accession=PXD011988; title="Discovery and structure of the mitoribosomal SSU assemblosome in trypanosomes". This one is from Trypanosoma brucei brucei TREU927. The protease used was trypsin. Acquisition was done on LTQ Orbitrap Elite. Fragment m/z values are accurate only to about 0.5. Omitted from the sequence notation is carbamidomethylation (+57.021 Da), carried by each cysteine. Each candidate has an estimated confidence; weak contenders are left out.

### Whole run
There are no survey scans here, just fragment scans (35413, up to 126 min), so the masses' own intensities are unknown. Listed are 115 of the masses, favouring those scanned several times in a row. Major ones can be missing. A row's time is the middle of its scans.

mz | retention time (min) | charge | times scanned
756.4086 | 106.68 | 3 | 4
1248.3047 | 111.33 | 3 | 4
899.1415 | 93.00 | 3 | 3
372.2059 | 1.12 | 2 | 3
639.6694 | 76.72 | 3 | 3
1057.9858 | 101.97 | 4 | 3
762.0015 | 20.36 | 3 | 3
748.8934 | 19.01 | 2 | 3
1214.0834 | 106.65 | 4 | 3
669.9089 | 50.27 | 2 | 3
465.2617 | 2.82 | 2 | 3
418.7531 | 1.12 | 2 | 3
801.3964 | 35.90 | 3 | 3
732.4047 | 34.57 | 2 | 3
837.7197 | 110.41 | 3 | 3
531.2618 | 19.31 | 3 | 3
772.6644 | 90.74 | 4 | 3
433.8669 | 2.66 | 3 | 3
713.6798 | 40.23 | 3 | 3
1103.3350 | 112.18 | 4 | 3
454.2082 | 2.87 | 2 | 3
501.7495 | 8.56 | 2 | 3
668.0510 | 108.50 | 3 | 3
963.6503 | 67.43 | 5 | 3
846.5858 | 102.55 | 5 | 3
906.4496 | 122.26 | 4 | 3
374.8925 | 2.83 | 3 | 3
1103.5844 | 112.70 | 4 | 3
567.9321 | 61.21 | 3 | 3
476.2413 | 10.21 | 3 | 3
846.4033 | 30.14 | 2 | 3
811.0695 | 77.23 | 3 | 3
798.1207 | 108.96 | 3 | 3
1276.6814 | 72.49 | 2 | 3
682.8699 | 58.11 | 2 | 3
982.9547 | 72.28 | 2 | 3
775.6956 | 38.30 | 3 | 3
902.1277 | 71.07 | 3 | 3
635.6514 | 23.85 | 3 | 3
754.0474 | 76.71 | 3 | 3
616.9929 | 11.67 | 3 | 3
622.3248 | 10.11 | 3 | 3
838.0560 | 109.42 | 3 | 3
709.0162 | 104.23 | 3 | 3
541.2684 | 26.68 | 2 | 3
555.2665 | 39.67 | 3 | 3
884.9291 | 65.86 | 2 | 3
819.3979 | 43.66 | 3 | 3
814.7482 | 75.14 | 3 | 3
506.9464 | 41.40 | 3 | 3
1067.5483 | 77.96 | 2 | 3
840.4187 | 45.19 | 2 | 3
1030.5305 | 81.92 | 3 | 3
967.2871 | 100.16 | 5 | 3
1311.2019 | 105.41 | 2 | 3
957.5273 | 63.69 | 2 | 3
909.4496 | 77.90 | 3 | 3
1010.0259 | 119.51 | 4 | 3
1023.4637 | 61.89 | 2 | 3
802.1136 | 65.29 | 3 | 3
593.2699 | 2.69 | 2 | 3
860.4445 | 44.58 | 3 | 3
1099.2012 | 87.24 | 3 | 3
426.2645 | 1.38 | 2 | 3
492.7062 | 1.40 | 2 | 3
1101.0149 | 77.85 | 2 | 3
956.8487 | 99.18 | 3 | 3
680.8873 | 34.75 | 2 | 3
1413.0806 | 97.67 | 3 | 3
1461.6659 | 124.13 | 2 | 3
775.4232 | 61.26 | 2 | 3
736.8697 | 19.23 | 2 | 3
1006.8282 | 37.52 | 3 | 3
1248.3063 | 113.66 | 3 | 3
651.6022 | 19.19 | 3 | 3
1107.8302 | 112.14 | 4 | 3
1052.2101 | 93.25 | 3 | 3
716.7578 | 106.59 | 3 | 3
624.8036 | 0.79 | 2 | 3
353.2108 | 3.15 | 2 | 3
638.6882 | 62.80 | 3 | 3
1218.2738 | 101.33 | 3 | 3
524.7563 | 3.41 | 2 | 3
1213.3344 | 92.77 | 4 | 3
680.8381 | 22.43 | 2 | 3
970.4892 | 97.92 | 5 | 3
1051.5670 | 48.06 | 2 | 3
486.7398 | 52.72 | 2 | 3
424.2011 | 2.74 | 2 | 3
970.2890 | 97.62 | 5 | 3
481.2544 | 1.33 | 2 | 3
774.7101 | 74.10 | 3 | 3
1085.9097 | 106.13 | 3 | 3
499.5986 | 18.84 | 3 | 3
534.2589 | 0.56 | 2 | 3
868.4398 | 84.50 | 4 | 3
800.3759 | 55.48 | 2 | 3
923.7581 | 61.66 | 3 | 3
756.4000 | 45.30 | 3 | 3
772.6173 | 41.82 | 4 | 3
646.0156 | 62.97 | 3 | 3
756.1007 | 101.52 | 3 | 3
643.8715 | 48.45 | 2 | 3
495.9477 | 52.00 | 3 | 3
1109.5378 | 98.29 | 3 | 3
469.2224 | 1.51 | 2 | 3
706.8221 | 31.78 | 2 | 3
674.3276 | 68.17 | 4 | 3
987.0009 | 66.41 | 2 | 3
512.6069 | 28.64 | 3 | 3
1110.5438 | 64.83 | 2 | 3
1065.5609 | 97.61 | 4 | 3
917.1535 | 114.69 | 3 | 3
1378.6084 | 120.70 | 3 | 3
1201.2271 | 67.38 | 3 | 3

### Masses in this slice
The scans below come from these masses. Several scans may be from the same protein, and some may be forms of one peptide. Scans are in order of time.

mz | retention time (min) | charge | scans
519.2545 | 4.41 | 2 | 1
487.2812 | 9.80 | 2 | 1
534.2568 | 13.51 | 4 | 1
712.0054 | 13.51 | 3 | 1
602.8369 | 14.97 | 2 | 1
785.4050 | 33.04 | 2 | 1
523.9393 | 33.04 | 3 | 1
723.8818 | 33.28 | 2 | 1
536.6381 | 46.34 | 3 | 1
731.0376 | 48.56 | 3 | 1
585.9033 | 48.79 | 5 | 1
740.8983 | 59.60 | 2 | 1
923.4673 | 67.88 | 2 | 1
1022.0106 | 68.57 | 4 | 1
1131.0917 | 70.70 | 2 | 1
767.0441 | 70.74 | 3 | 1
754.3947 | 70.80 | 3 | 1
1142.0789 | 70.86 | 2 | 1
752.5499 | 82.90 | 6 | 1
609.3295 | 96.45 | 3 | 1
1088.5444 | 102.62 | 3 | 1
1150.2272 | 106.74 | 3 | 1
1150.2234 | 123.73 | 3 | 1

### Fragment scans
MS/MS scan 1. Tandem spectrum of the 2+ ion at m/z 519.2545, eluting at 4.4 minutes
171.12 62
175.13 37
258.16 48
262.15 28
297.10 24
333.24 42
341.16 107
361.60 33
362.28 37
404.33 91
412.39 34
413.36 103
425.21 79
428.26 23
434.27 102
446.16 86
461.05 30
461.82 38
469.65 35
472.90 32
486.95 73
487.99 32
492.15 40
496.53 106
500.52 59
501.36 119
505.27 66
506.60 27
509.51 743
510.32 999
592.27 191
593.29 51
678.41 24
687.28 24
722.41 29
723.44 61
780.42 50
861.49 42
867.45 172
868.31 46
Candidate: unknown

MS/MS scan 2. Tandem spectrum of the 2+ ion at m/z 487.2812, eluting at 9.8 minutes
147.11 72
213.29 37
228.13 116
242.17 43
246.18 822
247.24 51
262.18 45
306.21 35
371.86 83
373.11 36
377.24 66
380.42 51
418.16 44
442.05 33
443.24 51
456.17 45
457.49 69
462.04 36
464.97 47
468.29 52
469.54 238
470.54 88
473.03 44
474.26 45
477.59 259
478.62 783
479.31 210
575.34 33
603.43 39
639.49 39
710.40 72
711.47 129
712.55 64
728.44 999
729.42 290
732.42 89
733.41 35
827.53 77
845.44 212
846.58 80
Candidate: KLEELDVK
Confidence in the match: 0.99
Source protein: Leucine-rich repeat protein (LRRP) (Tb06.28P18.280, Q585Q5)
Identified fragments: y(1) = 147.11, y(2)-H2O = 228.13, b(2) = 242.17, y(2) = 246.18, y(4) = 474.26, prec-H2O^2 = 478.62, y(5) = 603.43, b(6)-H2O = 710.40, b(6)-NH3 = 711.47, b(6)-NH3+i = 712.55, b(6) = 728.44, b(6)+i = 729.42, y(6) = 732.42, y(6)+i = 733.41, y(7) = 845.44, y(7)+i = 846.58

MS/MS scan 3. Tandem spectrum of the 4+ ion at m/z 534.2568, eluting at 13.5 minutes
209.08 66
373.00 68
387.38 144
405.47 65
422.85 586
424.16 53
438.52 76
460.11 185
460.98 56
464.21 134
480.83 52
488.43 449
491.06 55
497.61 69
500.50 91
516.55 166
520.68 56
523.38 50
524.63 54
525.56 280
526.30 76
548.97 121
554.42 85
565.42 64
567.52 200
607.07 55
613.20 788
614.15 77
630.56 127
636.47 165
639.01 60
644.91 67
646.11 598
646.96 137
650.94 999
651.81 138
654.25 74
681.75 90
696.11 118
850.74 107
Candidate: ALLHATHMYHDAHANFER
Confidence in the match: 0.99
Source protein: Dihydrolipoyl dehydrogenase (Q04933)
Identified fragments: b(7)^2 = 373.00, y(6)^2 = 387.38, y(7)^2 = 422.85, b(8)^2 = 438.52, y(11)^3 = 464.21, b(5)-H2O = 488.43, b(13)^3 = 500.50, y(9)^2 = 548.97, y(4) = 565.42, y(14)^3 = 567.52, y(15)^3 = 613.20, y(10)^2 = 630.56, y(5) = 636.47, b(11)^2 = 646.11, y(16)^3 = 650.94, b(12)^2 = 681.75, y(11)^2 = 696.11, y(14)^2 = 850.74

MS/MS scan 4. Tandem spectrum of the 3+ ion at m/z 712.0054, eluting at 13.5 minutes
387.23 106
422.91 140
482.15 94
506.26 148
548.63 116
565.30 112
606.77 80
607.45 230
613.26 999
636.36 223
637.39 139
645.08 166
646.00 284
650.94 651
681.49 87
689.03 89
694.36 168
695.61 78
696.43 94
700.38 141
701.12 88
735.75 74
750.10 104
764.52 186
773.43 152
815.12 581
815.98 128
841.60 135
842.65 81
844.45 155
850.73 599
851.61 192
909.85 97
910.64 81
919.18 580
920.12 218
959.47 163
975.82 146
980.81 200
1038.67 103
Same neutral mass as scan 3, at another charge and at about the same time. Shared peaks include that scan's b(12)^2, y(4), y(5), y(6)^2, y(7)^2, y(14)^2, y(15)^3 and y(16)^3.
Candidate: ALLHATHMYHDAHANFER
Confidence in the match: 0.99
Source protein: Dihydrolipoyl dehydrogenase (Q04933)
Identified fragments: y(6)^2 = 387.23, y(7)^2 = 422.91, b(5) = 506.26, y(4) = 565.30, b(6) = 607.45, y(15)^3 = 613.26, y(5) = 636.36, b(11)^2 = 646.00, y(16)^3 = 650.94, b(12)^2 = 681.49, b(13)^2 = 750.10, y(12)^2 = 764.52, y(6) = 773.43, y(13)^2 = 815.12, y(14)-H2O^2 = 841.60, y(7) = 844.45, y(14)^2 = 850.73, y(15)^2 = 919.18, y(8) = 959.47, y(16)^2 = 975.82, b(17)^2 = 980.81, b(9) = 1038.67

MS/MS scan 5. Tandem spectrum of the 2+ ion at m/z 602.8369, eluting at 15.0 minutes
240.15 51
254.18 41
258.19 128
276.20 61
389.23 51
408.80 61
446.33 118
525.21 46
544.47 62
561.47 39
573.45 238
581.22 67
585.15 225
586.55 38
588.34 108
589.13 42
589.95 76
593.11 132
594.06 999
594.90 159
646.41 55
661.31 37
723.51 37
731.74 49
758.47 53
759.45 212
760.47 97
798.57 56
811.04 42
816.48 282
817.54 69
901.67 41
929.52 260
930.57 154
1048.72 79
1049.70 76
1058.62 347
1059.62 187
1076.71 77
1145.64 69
Candidate: RPYTAGLGLEK
Confidence in the match: 0.99
Source protein: Dihydrolipoyl dehydrogenase (Q04933)
Identified fragments: b(2) = 254.18, y(2)-H2O = 258.19, y(2) = 276.20, b(8)^2 = 408.80, y(4) = 446.33, prec-H2O^2 = 594.06, b(6) = 646.41, b(7) = 759.45, b(7)+i = 760.47, b(8)-H2O = 798.57, b(8) = 816.48, b(8)+i = 817.54, b(9) = 929.52, b(9)+i = 930.57, y(10) = 1048.72, b(10) = 1058.62, b(10)+i = 1059.62

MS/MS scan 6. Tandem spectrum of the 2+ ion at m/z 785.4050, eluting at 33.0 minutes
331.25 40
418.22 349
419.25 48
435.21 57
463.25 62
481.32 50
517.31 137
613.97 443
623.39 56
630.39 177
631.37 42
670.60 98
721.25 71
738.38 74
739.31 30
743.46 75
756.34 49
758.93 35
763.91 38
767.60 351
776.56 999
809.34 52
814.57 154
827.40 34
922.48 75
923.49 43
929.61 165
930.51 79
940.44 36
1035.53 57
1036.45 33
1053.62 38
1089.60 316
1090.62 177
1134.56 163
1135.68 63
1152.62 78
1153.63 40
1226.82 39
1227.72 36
Candidate: ETLHCDALLVSVGR
Confidence in the match: 0.99
Source protein: Dihydrolipoyl dehydrogenase (Q04933)
Identified fragments: y(3) = 331.25, y(4) = 418.22, y(4)+i = 419.25, b(4)-H2O = 463.25, b(4) = 481.32, y(5) = 517.31, y(11)^2 = 613.97, b(5)-H2O = 623.39, y(6) = 630.39, y(6)+i = 631.37, y(12)^2 = 670.60, b(6)-H2O = 738.38, y(7) = 743.46, b(6) = 756.34, prec-H2O^2 = 776.56, b(7)-H2O = 809.34, y(8) = 814.57, b(7) = 827.40, b(8)-H2O = 922.48, b(8)-H2O+i = 923.49, y(9) = 929.61, y(9)+i = 930.51, b(8) = 940.44, b(9)-H2O = 1035.53, b(9)-H2O+i = 1036.45, b(9) = 1053.62, y(10) = 1089.60, y(10)+i = 1090.62, b(10)-H2O = 1134.56, b(10)-H2O+i = 1135.68, b(10) = 1152.62, b(10)+i = 1153.63

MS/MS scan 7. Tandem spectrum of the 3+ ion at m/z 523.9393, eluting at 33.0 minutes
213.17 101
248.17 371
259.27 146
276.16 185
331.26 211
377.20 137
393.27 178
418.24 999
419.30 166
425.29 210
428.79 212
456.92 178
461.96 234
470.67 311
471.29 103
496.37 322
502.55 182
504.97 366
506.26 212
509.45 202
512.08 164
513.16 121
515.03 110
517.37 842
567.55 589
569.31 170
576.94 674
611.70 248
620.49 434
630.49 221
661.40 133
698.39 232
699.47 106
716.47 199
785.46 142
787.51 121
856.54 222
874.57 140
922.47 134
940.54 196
The same neutral mass as scan 6, at another charge and at about the same time. The peaks in common include scan 6's b(8), y(3), y(4), y(5) and y(6).
Candidate: ETLHCDALLVSVGR
Confidence in the match: 0.90
Source protein: Dihydrolipoyl dehydrogenase (Q04933)
Identified fragments: b(2)-H2O = 213.17, y(5)^2 = 259.27, y(3) = 331.26, y(4) = 418.24, y(4)+i = 419.30, b(8)-H2O^2 = 461.96, b(8)^2 = 470.67, y(5) = 517.37, b(10)^2 = 576.94, b(11)^2 = 620.49, y(6) = 630.49, b(13)^2 = 698.39, b(8)-H2O = 922.47, b(8) = 940.54

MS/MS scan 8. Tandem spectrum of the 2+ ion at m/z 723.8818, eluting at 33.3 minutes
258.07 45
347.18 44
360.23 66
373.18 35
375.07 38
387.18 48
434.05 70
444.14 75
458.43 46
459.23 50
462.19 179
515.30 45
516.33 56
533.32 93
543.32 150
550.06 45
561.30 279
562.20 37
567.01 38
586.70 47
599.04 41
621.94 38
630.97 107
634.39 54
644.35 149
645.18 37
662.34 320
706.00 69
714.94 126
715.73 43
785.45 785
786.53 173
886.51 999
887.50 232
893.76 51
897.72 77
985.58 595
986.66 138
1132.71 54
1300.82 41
Candidate: GEAGFVTPNTLNVK
Confidence in the match: 0.99
Source protein: Dihydrolipoyl dehydrogenase (Q04933)
Identified fragments: b(3) = 258.07, y(3) = 360.23, b(5)-H2O = 444.14, b(5) = 462.19, a(6) = 533.32, b(6)-H2O = 543.32, b(6) = 561.30, b(6)+i = 562.20, y(10)^2 = 567.01, y(12)-H2O^2 = 621.94, y(12)^2 = 630.97, a(7) = 634.39, b(7)-H2O = 644.35, b(7)-H2O+i = 645.18, b(7) = 662.34, prec-H2O^2 = 714.94, y(7) = 785.45, y(7)+i = 786.53, y(8) = 886.51, y(8)+i = 887.50, y(9) = 985.58, y(9)+i = 986.66, y(10) = 1132.71, b(13) = 1300.82

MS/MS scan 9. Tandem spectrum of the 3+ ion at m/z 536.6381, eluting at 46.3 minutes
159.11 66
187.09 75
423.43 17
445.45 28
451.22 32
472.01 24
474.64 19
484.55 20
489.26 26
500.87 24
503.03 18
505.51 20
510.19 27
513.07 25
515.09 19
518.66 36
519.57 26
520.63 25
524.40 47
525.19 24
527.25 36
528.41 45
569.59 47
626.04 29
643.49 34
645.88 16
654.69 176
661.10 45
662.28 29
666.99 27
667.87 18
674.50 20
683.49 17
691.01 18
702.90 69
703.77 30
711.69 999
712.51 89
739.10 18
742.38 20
Candidate: SVNGLTSGVEYLLKK
Confidence in the match: 0.90
Source protein: Dihydrolipoyl dehydrogenase (Q04933)
Identified fragments: a(2) = 159.11, b(2) = 187.09, y(10)^2 = 569.59, y(11)^2 = 626.04, y(12)^2 = 654.69, y(13)^2 = 711.69

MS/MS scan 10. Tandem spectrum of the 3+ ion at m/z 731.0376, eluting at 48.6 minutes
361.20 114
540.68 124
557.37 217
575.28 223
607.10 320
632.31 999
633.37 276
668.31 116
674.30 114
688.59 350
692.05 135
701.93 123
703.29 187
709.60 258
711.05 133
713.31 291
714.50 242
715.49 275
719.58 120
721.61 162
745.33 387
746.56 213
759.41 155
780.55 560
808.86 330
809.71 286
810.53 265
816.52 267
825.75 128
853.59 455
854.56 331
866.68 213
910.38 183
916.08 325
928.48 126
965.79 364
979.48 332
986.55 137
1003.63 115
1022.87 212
Candidate: IGSHFETNVAGVYAIGDVVDK
Confidence in the match: 0.99
Source protein: Dihydrolipoyl dehydrogenase (Q04933)
Identified fragments: y(3) = 361.20, b(11)^2 or y(5)-H2O = 557.37, y(5) = 575.28, b(12)^2 = 607.10, y(6) = 632.31, y(6)+i = 633.37, b(13)^2 = 688.59, y(7) = 745.33, b(15)^2 = 780.55, b(16)^2 = 808.86, y(8) = 816.52, y(16)^2 = 825.75, b(17)^2 = 866.68, b(18)^2 = 916.08, b(19)^2 = 965.79, y(9) = 979.48, b(20)^2 = 1022.87

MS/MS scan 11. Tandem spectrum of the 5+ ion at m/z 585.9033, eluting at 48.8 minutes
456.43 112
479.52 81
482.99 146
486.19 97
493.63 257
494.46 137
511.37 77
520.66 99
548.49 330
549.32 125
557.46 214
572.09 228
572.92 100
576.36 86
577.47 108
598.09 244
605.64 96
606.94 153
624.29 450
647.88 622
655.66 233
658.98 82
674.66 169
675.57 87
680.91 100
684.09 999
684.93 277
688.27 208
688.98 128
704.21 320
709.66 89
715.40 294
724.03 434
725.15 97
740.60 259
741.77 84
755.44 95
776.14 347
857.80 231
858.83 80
Candidate: IGSHFETNVAGVYAIGDVVDKGPMLAHK
Confidence in the match: 0.90
Source protein: Dihydrolipoyl dehydrogenase (Q04933)
Identified fragments: y(10)^2 = 548.49, b(11)^2 = 557.46, b(12)^2 = 606.94, y(18)^3 = 624.29, y(19)^3 = 647.88, y(13)^2 = 684.09, b(14)^2 = 724.03, y(14)^2 = 740.60, y(15)^2 = 776.14

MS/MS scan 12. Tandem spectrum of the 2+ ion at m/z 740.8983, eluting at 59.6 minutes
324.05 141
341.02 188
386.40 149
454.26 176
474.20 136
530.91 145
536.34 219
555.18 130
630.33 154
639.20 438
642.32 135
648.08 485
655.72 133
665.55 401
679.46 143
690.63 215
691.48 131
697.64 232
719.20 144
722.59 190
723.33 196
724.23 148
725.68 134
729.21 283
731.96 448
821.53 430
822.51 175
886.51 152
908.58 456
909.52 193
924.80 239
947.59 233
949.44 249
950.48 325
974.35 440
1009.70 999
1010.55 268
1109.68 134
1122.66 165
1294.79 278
Candidate: SVN[Deamidated]GLTSGVEYLLK
Confidence in the match: 0.95
Source protein: Dihydrolipoyl dehydrogenase (Q04933)
Identified fragments: b(5)-H2O = 454.26, y(4) = 536.34, b(7)-H2O = 642.32, y(12)^2 = 648.08, y(5) = 665.55, y(13)^2 = 697.64, prec-H2O^2 = 731.96, y(7) = 821.53, y(7)+i = 822.51, y(8) = 908.58, y(8)+i = 909.52, y(9) = 1009.70, y(9)+i = 1010.55, y(10) = 1122.66, y(12) = 1294.79

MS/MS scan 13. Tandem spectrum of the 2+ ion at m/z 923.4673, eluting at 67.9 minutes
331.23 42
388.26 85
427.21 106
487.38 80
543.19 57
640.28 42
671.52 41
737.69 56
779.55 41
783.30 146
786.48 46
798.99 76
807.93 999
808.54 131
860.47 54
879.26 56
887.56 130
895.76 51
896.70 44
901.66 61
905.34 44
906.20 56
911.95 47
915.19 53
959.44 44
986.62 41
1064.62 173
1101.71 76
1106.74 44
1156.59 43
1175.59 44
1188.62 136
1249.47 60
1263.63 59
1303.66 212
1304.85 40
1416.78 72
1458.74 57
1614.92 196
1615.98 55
Candidate: CAPTLDSDVTDALVGALK
Confidence in the match: 0.99
Source protein: Dihydrolipoyl dehydrogenase (Q04933)
Identified fragments: y(3) = 331.23, y(4) = 388.26, y(5) = 487.38, b(5) = 543.19, b(6)-H2O = 640.28, y(7) = 671.52, y(8) = 786.48, y(16)-H2O^2 = 798.99, y(16)^2 = 807.93, b(8) = 860.47, y(9) = 887.56, b(9) = 959.44, y(10) = 986.62, y(11) = 1101.71, b(11) = 1175.59, y(12) = 1188.62, y(13) = 1303.66, y(13)+i = 1304.85, y(14) = 1416.78, b(14) = 1458.74, y(16) = 1614.92, y(16)+i = 1615.98

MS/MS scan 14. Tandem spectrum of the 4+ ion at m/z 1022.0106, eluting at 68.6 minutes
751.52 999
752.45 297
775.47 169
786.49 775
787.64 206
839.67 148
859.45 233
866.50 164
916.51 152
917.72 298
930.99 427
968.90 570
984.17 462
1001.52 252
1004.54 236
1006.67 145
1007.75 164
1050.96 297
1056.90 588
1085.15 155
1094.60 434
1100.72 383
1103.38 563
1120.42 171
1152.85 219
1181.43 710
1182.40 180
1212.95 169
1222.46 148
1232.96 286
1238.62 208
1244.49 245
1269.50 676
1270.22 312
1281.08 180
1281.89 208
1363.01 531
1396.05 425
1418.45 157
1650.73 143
Candidate: AEDEGVACAEILAGRPGHVNYDVIPGVIYTMPEVASVGK picked at isotope +1
Confidence in the match: 0.35
Other candidates: AEDEGVACAEILAGRPGHVN[Deamidated]YDVIPGVIYTMPEVASVGK (0.15)
The 1 Da shift has two readings: isotope or deamidation.
Source protein: Dihydrolipoyl dehydrogenase (Q04933), if the peptide is right
Identified fragments under the best match: y(8) = 786.49, y(8)+i = 787.64, b(18)^2 or y(9) = 917.72, b(27)^3 = 930.99, b(28)^3 = 968.90, y(10)-NH3 = 1001.52, a(10) = 1004.54, b(30)^3 = 1056.90, y(31)^3 = 1085.15, y(11) = 1181.43, y(11)+i = 1182.40, b(23)^2 = 1212.95, b(24)^2 = 1269.50, b(27)^2 = 1396.05

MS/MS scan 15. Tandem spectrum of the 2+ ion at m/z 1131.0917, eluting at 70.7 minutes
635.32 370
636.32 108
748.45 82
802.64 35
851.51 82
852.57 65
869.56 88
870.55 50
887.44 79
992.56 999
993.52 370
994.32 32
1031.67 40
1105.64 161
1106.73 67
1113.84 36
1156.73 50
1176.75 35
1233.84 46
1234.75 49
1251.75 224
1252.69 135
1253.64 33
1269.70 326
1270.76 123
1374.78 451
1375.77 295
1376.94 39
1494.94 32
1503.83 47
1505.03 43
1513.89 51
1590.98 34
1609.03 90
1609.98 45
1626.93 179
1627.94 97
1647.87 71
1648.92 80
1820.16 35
Candidate: NTIIATGSEPTALPFLPFDEK
Confidence in the match: 0.99
Source protein: Dihydrolipoyl dehydrogenase (Q04933)
Identified fragments: y(5) = 635.32, y(5)+i = 636.32, y(6) = 748.45, b(9)-H2O = 869.56, b(9) = 887.44, y(8) = 992.56, y(8)+i = 993.52, y(9) = 1105.64, y(9)+i = 1106.73, b(12) = 1156.73, y(10) = 1176.75, b(13)-H2O = 1251.75, b(13) = 1269.70, b(13)+i = 1270.76, y(12) = 1374.78, y(12)+i = 1375.77, y(13) = 1503.83, b(15) = 1513.89, y(14) = 1590.98, b(16)-H2O = 1609.03, b(16) = 1626.93, b(16)+i = 1627.94, y(15) = 1647.87, y(15)+i = 1648.92

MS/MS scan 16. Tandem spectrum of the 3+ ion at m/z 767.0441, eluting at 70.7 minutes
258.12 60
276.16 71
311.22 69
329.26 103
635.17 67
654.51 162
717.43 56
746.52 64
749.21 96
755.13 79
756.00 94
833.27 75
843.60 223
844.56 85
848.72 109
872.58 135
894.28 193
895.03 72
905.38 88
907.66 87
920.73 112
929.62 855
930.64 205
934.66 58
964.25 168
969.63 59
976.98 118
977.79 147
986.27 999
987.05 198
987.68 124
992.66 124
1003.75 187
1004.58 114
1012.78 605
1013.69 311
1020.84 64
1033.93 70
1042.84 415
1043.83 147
Candidate: NTIIATGSEPTALPFLPFDEK + a calcium ion in place of two protons (+37.947 Da) (site open)
Confidence in the match: 0.40
Source protein: Dihydrolipoyl dehydrogenase (Q04933), if the peptide is right
Identified fragments: y(2)-H2O = 258.12, y(2) = 276.16, b(3)-H2O = 311.22, b(3) = 329.26, y(5) = 635.17, b(13)^2 = 654.51, b(16)^2 = 833.27, y(15)^2 = 843.60, b(17)-H2O^2 = 872.58, y(16)^2 = 894.28, y(17)^2 = 929.62, y(18)-H2O^2 = 976.98, y(18)^2 = 986.27, y(8) = 992.66, b(19)-H2O^2 = 1003.75, b(19)^2 = 1012.78, y(19)^2 = 1042.84

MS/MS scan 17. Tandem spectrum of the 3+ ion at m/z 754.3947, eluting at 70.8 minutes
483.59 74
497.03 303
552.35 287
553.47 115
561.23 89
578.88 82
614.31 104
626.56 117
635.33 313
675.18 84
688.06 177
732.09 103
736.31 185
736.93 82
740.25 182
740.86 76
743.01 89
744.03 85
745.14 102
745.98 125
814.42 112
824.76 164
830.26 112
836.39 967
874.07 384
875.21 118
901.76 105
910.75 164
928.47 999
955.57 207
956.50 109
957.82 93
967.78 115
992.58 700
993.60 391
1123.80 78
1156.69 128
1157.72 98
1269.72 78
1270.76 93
The same neutral mass as scan 15, at another charge and at about the same time. Recurring here: that scan's b(12), b(13), y(5) and y(8).
Candidate: NTIIATGSEPTALPFLPFDEK
Confidence in the match: 0.90
Source protein: Dihydrolipoyl dehydrogenase (Q04933)
Identified fragments: b(10)-H2O^2 = 483.59, y(8)^2 = 497.03, b(12)^2 = 578.88, b(6) = 614.31, b(13)-H2O^2 = 626.56, y(5) = 635.33, b(14)-H2O^2 = 675.18, y(12)^2 = 688.06, b(16)^2 = 814.42, y(15)^2 = 824.76, y(17)^2 = 910.75, y(8) = 992.58, b(12) = 1156.69, b(12)+i = 1157.72, b(13) = 1269.72

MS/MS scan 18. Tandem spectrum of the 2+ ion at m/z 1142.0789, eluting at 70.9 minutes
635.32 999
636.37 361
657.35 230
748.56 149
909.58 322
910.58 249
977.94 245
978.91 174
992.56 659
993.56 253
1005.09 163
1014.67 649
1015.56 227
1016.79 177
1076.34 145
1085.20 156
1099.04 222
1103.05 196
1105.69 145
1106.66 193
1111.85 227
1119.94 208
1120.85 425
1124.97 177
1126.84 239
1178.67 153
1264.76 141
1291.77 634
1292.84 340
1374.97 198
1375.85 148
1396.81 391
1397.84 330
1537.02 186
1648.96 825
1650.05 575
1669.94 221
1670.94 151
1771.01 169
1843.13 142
Candidate: NTIIATGSEPTALPFLPFDEK plus a sodium ion in place of a proton (+21.982 Da), site not determined
Confidence in the match: 0.40
Source protein: Dihydrolipoyl dehydrogenase (Q04933), if the peptide is right
Identified fragments: y(5) = 635.32, y(5)+i = 636.37, y(6) = 748.56, b(9) = 909.58, y(18)^2 = 977.94, y(8) = 992.56, y(8)+i = 993.56, y(20)-H2O^2 = 1076.34, y(20)^2 = 1085.20, y(9) = 1105.69, b(12) = 1178.67, b(13) = 1291.77, b(13)+i = 1292.84, y(12) = 1374.97, y(12)+i = 1375.85, b(16) = 1648.96, b(16)+i = 1650.05, y(15) = 1669.94, y(15)+i = 1670.94, y(16) = 1771.01

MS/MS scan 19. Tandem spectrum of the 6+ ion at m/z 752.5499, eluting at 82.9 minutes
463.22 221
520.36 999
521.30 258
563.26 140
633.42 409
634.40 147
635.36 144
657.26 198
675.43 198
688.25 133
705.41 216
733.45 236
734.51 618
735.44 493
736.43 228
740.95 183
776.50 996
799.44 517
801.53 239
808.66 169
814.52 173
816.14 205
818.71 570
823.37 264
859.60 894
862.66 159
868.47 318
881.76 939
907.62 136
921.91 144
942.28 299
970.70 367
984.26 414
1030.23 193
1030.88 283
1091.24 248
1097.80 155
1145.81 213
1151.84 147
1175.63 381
Candidate: unknown

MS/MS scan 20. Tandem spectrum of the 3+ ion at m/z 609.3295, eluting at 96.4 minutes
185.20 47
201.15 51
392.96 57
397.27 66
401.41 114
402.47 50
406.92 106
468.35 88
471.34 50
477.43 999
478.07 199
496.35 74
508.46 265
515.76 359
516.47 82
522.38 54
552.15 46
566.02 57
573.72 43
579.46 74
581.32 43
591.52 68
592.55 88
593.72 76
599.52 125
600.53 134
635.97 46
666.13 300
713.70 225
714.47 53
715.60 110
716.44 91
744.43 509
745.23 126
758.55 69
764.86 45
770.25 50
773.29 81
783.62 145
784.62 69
Candidate: GSGHDATSLKSRMPLLR
Confidence in the match: 0.30
Source protein: Tubulin epsilon and delta complex protein 1 domain-containing protein (Tb10.70.6410, Q38C88), if the peptide is right
Identified fragments: y(3)^2 = 201.15, y(3) = 401.41, b(10)^2 = 477.43, b(12)^2 = 599.52, b(14)^2 = 713.70, y(13)^2 = 744.43

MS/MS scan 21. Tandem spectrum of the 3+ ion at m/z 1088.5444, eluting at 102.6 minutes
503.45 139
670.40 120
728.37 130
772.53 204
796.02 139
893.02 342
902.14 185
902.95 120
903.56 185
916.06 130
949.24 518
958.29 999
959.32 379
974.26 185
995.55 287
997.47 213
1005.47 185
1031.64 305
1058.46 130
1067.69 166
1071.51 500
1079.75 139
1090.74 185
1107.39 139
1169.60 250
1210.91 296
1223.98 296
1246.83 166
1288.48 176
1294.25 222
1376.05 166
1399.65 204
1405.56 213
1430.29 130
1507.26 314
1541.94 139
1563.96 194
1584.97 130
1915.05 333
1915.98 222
Candidate: no confident match

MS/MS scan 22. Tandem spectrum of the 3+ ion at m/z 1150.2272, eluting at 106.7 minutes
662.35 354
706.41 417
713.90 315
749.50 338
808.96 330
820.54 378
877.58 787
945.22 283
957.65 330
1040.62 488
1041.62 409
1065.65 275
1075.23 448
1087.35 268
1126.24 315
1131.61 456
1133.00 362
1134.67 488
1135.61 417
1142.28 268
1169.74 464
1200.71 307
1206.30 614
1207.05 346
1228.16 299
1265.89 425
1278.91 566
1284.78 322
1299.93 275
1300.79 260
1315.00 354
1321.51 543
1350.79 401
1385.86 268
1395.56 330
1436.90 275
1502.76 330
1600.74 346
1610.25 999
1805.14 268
Candidate: ILGVHIVCSAAGELIAEACLAMEYGASSEDVGR
Confidence in the match: 0.90
Source protein: a variant or close relative of Dihydrolipoyl dehydrogenase (Q04933)
Identified fragments: y(6) = 662.35, y(7) = 749.50, y(8) = 820.54, y(9) = 877.58, y(10) = 1040.62, y(10)+i = 1041.62, b(21)^2 or y(31)^3 = 1075.23, y(11) = 1169.74, b(26)^2 = 1350.79, b(18) = 1805.14

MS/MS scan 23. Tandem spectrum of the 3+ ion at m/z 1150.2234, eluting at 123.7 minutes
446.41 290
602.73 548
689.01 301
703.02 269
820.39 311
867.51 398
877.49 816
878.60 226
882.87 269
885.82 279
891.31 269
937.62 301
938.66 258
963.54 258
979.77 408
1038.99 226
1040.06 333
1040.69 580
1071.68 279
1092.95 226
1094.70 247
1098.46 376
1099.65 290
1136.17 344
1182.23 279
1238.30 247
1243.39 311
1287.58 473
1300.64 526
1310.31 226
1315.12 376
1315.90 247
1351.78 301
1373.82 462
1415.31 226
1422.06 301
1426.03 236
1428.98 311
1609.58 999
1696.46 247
Same precursor as scan 22, but 17 min later. Shared peaks include that scan's y(8), y(9) and y(10).
Candidate: ILGVHIVCSAAGELIAEACLAMEYGASSEDVGR
Confidence in the match: 0.90
Source protein: a variant or close relative of Dihydrolipoyl dehydrogenase (Q04933)
Identified fragments: y(4) = 446.41, y(8) = 820.39, b(17)^2 = 867.51, y(9) = 877.49, y(9)+i = 878.60, b(9) = 979.77, y(10) = 1040.69, y(20)^2 = 1071.68, y(21)^2 = 1136.17, y(12) = 1300.64, b(25)^2 = 1315.12, b(28)-H2O^2 = 1428.98, b(31)^2 = 1609.58

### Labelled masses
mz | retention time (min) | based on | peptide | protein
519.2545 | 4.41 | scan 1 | unassigned | -
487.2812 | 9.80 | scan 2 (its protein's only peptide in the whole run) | KLEELDVK | Tb06.28P18.280 (rests on one peptide)
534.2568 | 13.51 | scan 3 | ALLHATHMYHDAHANFER | Dihydrolipoyl dehydrogenase (Q04933)
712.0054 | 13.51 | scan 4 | ALLHATHMYHDAHANFER | Dihydrolipoyl dehydrogenase (Q04933)
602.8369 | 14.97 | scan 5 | RPYTAGLGLEK | Dihydrolipoyl dehydrogenase (Q04933)
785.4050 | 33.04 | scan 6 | ETLHCDALLVSVGR | Dihydrolipoyl dehydrogenase (Q04933)
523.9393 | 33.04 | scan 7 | ETLHCDALLVSVGR | Dihydrolipoyl dehydrogenase (Q04933)
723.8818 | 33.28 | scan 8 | GEAGFVTPNTLNVK | Dihydrolipoyl dehydrogenase (Q04933)
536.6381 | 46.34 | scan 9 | SVNGLTSGVEYLLKK | Dihydrolipoyl dehydrogenase (Q04933)
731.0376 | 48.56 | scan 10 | IGSHFETNVAGVYAIGDVVDK | Dihydrolipoyl dehydrogenase (Q04933)
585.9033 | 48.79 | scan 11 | IGSHFETNVAGVYAIGDVVDKGPMLAHK | Dihydrolipoyl dehydrogenase (Q04933)
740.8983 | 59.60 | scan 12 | SVN[Deamidated]GLTSGVEYLLK | Dihydrolipoyl dehydrogenase (Q04933)
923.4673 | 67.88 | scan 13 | CAPTLDSDVTDALVGALK | Dihydrolipoyl dehydrogenase (Q04933)
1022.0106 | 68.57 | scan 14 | AEDEGVACAEILAGRPGHVNYDVIPGVIYTMPEVASVGK picked at isotope +1 (only a guess) | Dihydrolipoyl dehydrogenase (Q04933), if the peptide is right
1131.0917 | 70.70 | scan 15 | NTIIATGSEPTALPFLPFDEK | Dihydrolipoyl dehydrogenase (Q04933)
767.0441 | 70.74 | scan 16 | NTIIATGSEPTALPFLPFDEK with a calcium ion in place of two protons (+37.947 Da) (unlocalised) (only a guess) | Dihydrolipoyl dehydrogenase (Q04933), if the peptide is right
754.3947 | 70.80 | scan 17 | NTIIATGSEPTALPFLPFDEK | Dihydrolipoyl dehydrogenase (Q04933)
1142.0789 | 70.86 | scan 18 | NTIIATGSEPTALPFLPFDEK plus a sodium ion in place of a proton (+21.982 Da), site not determined (only a guess) | Dihydrolipoyl dehydrogenase (Q04933), if the peptide is right
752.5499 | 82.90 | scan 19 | unassigned | -
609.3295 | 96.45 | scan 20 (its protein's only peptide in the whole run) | GSGHDATSLKSRMPLLR (only a guess) | Tubulin epsilon and delta complex protein 1 domain-containing protein (Q38C88), if the peptide is right (rests on one peptide)
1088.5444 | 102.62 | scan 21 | unassigned | -
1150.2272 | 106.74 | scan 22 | ILGVHIVCSAAGELIAEACLAMEYGASSEDVGR | a variant or close relative of Dihydrolipoyl dehydrogenase (Q04933)
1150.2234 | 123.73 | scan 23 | ILGVHIVCSAAGELIAEACLAMEYGASSEDVGR | a variant or close relative of Dihydrolipoyl dehydrogenase (Q04933)

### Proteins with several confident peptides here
- Scans 3, 4, 5, 6, 7, 8, 9, 10, 11, 12, 13, 15, 17, 22 and 23: 11 peptides of Dihydrolipoyl dehydrogenase (Q04933) or of its close relatives. Scans 14, 16 and 18 may belong here too.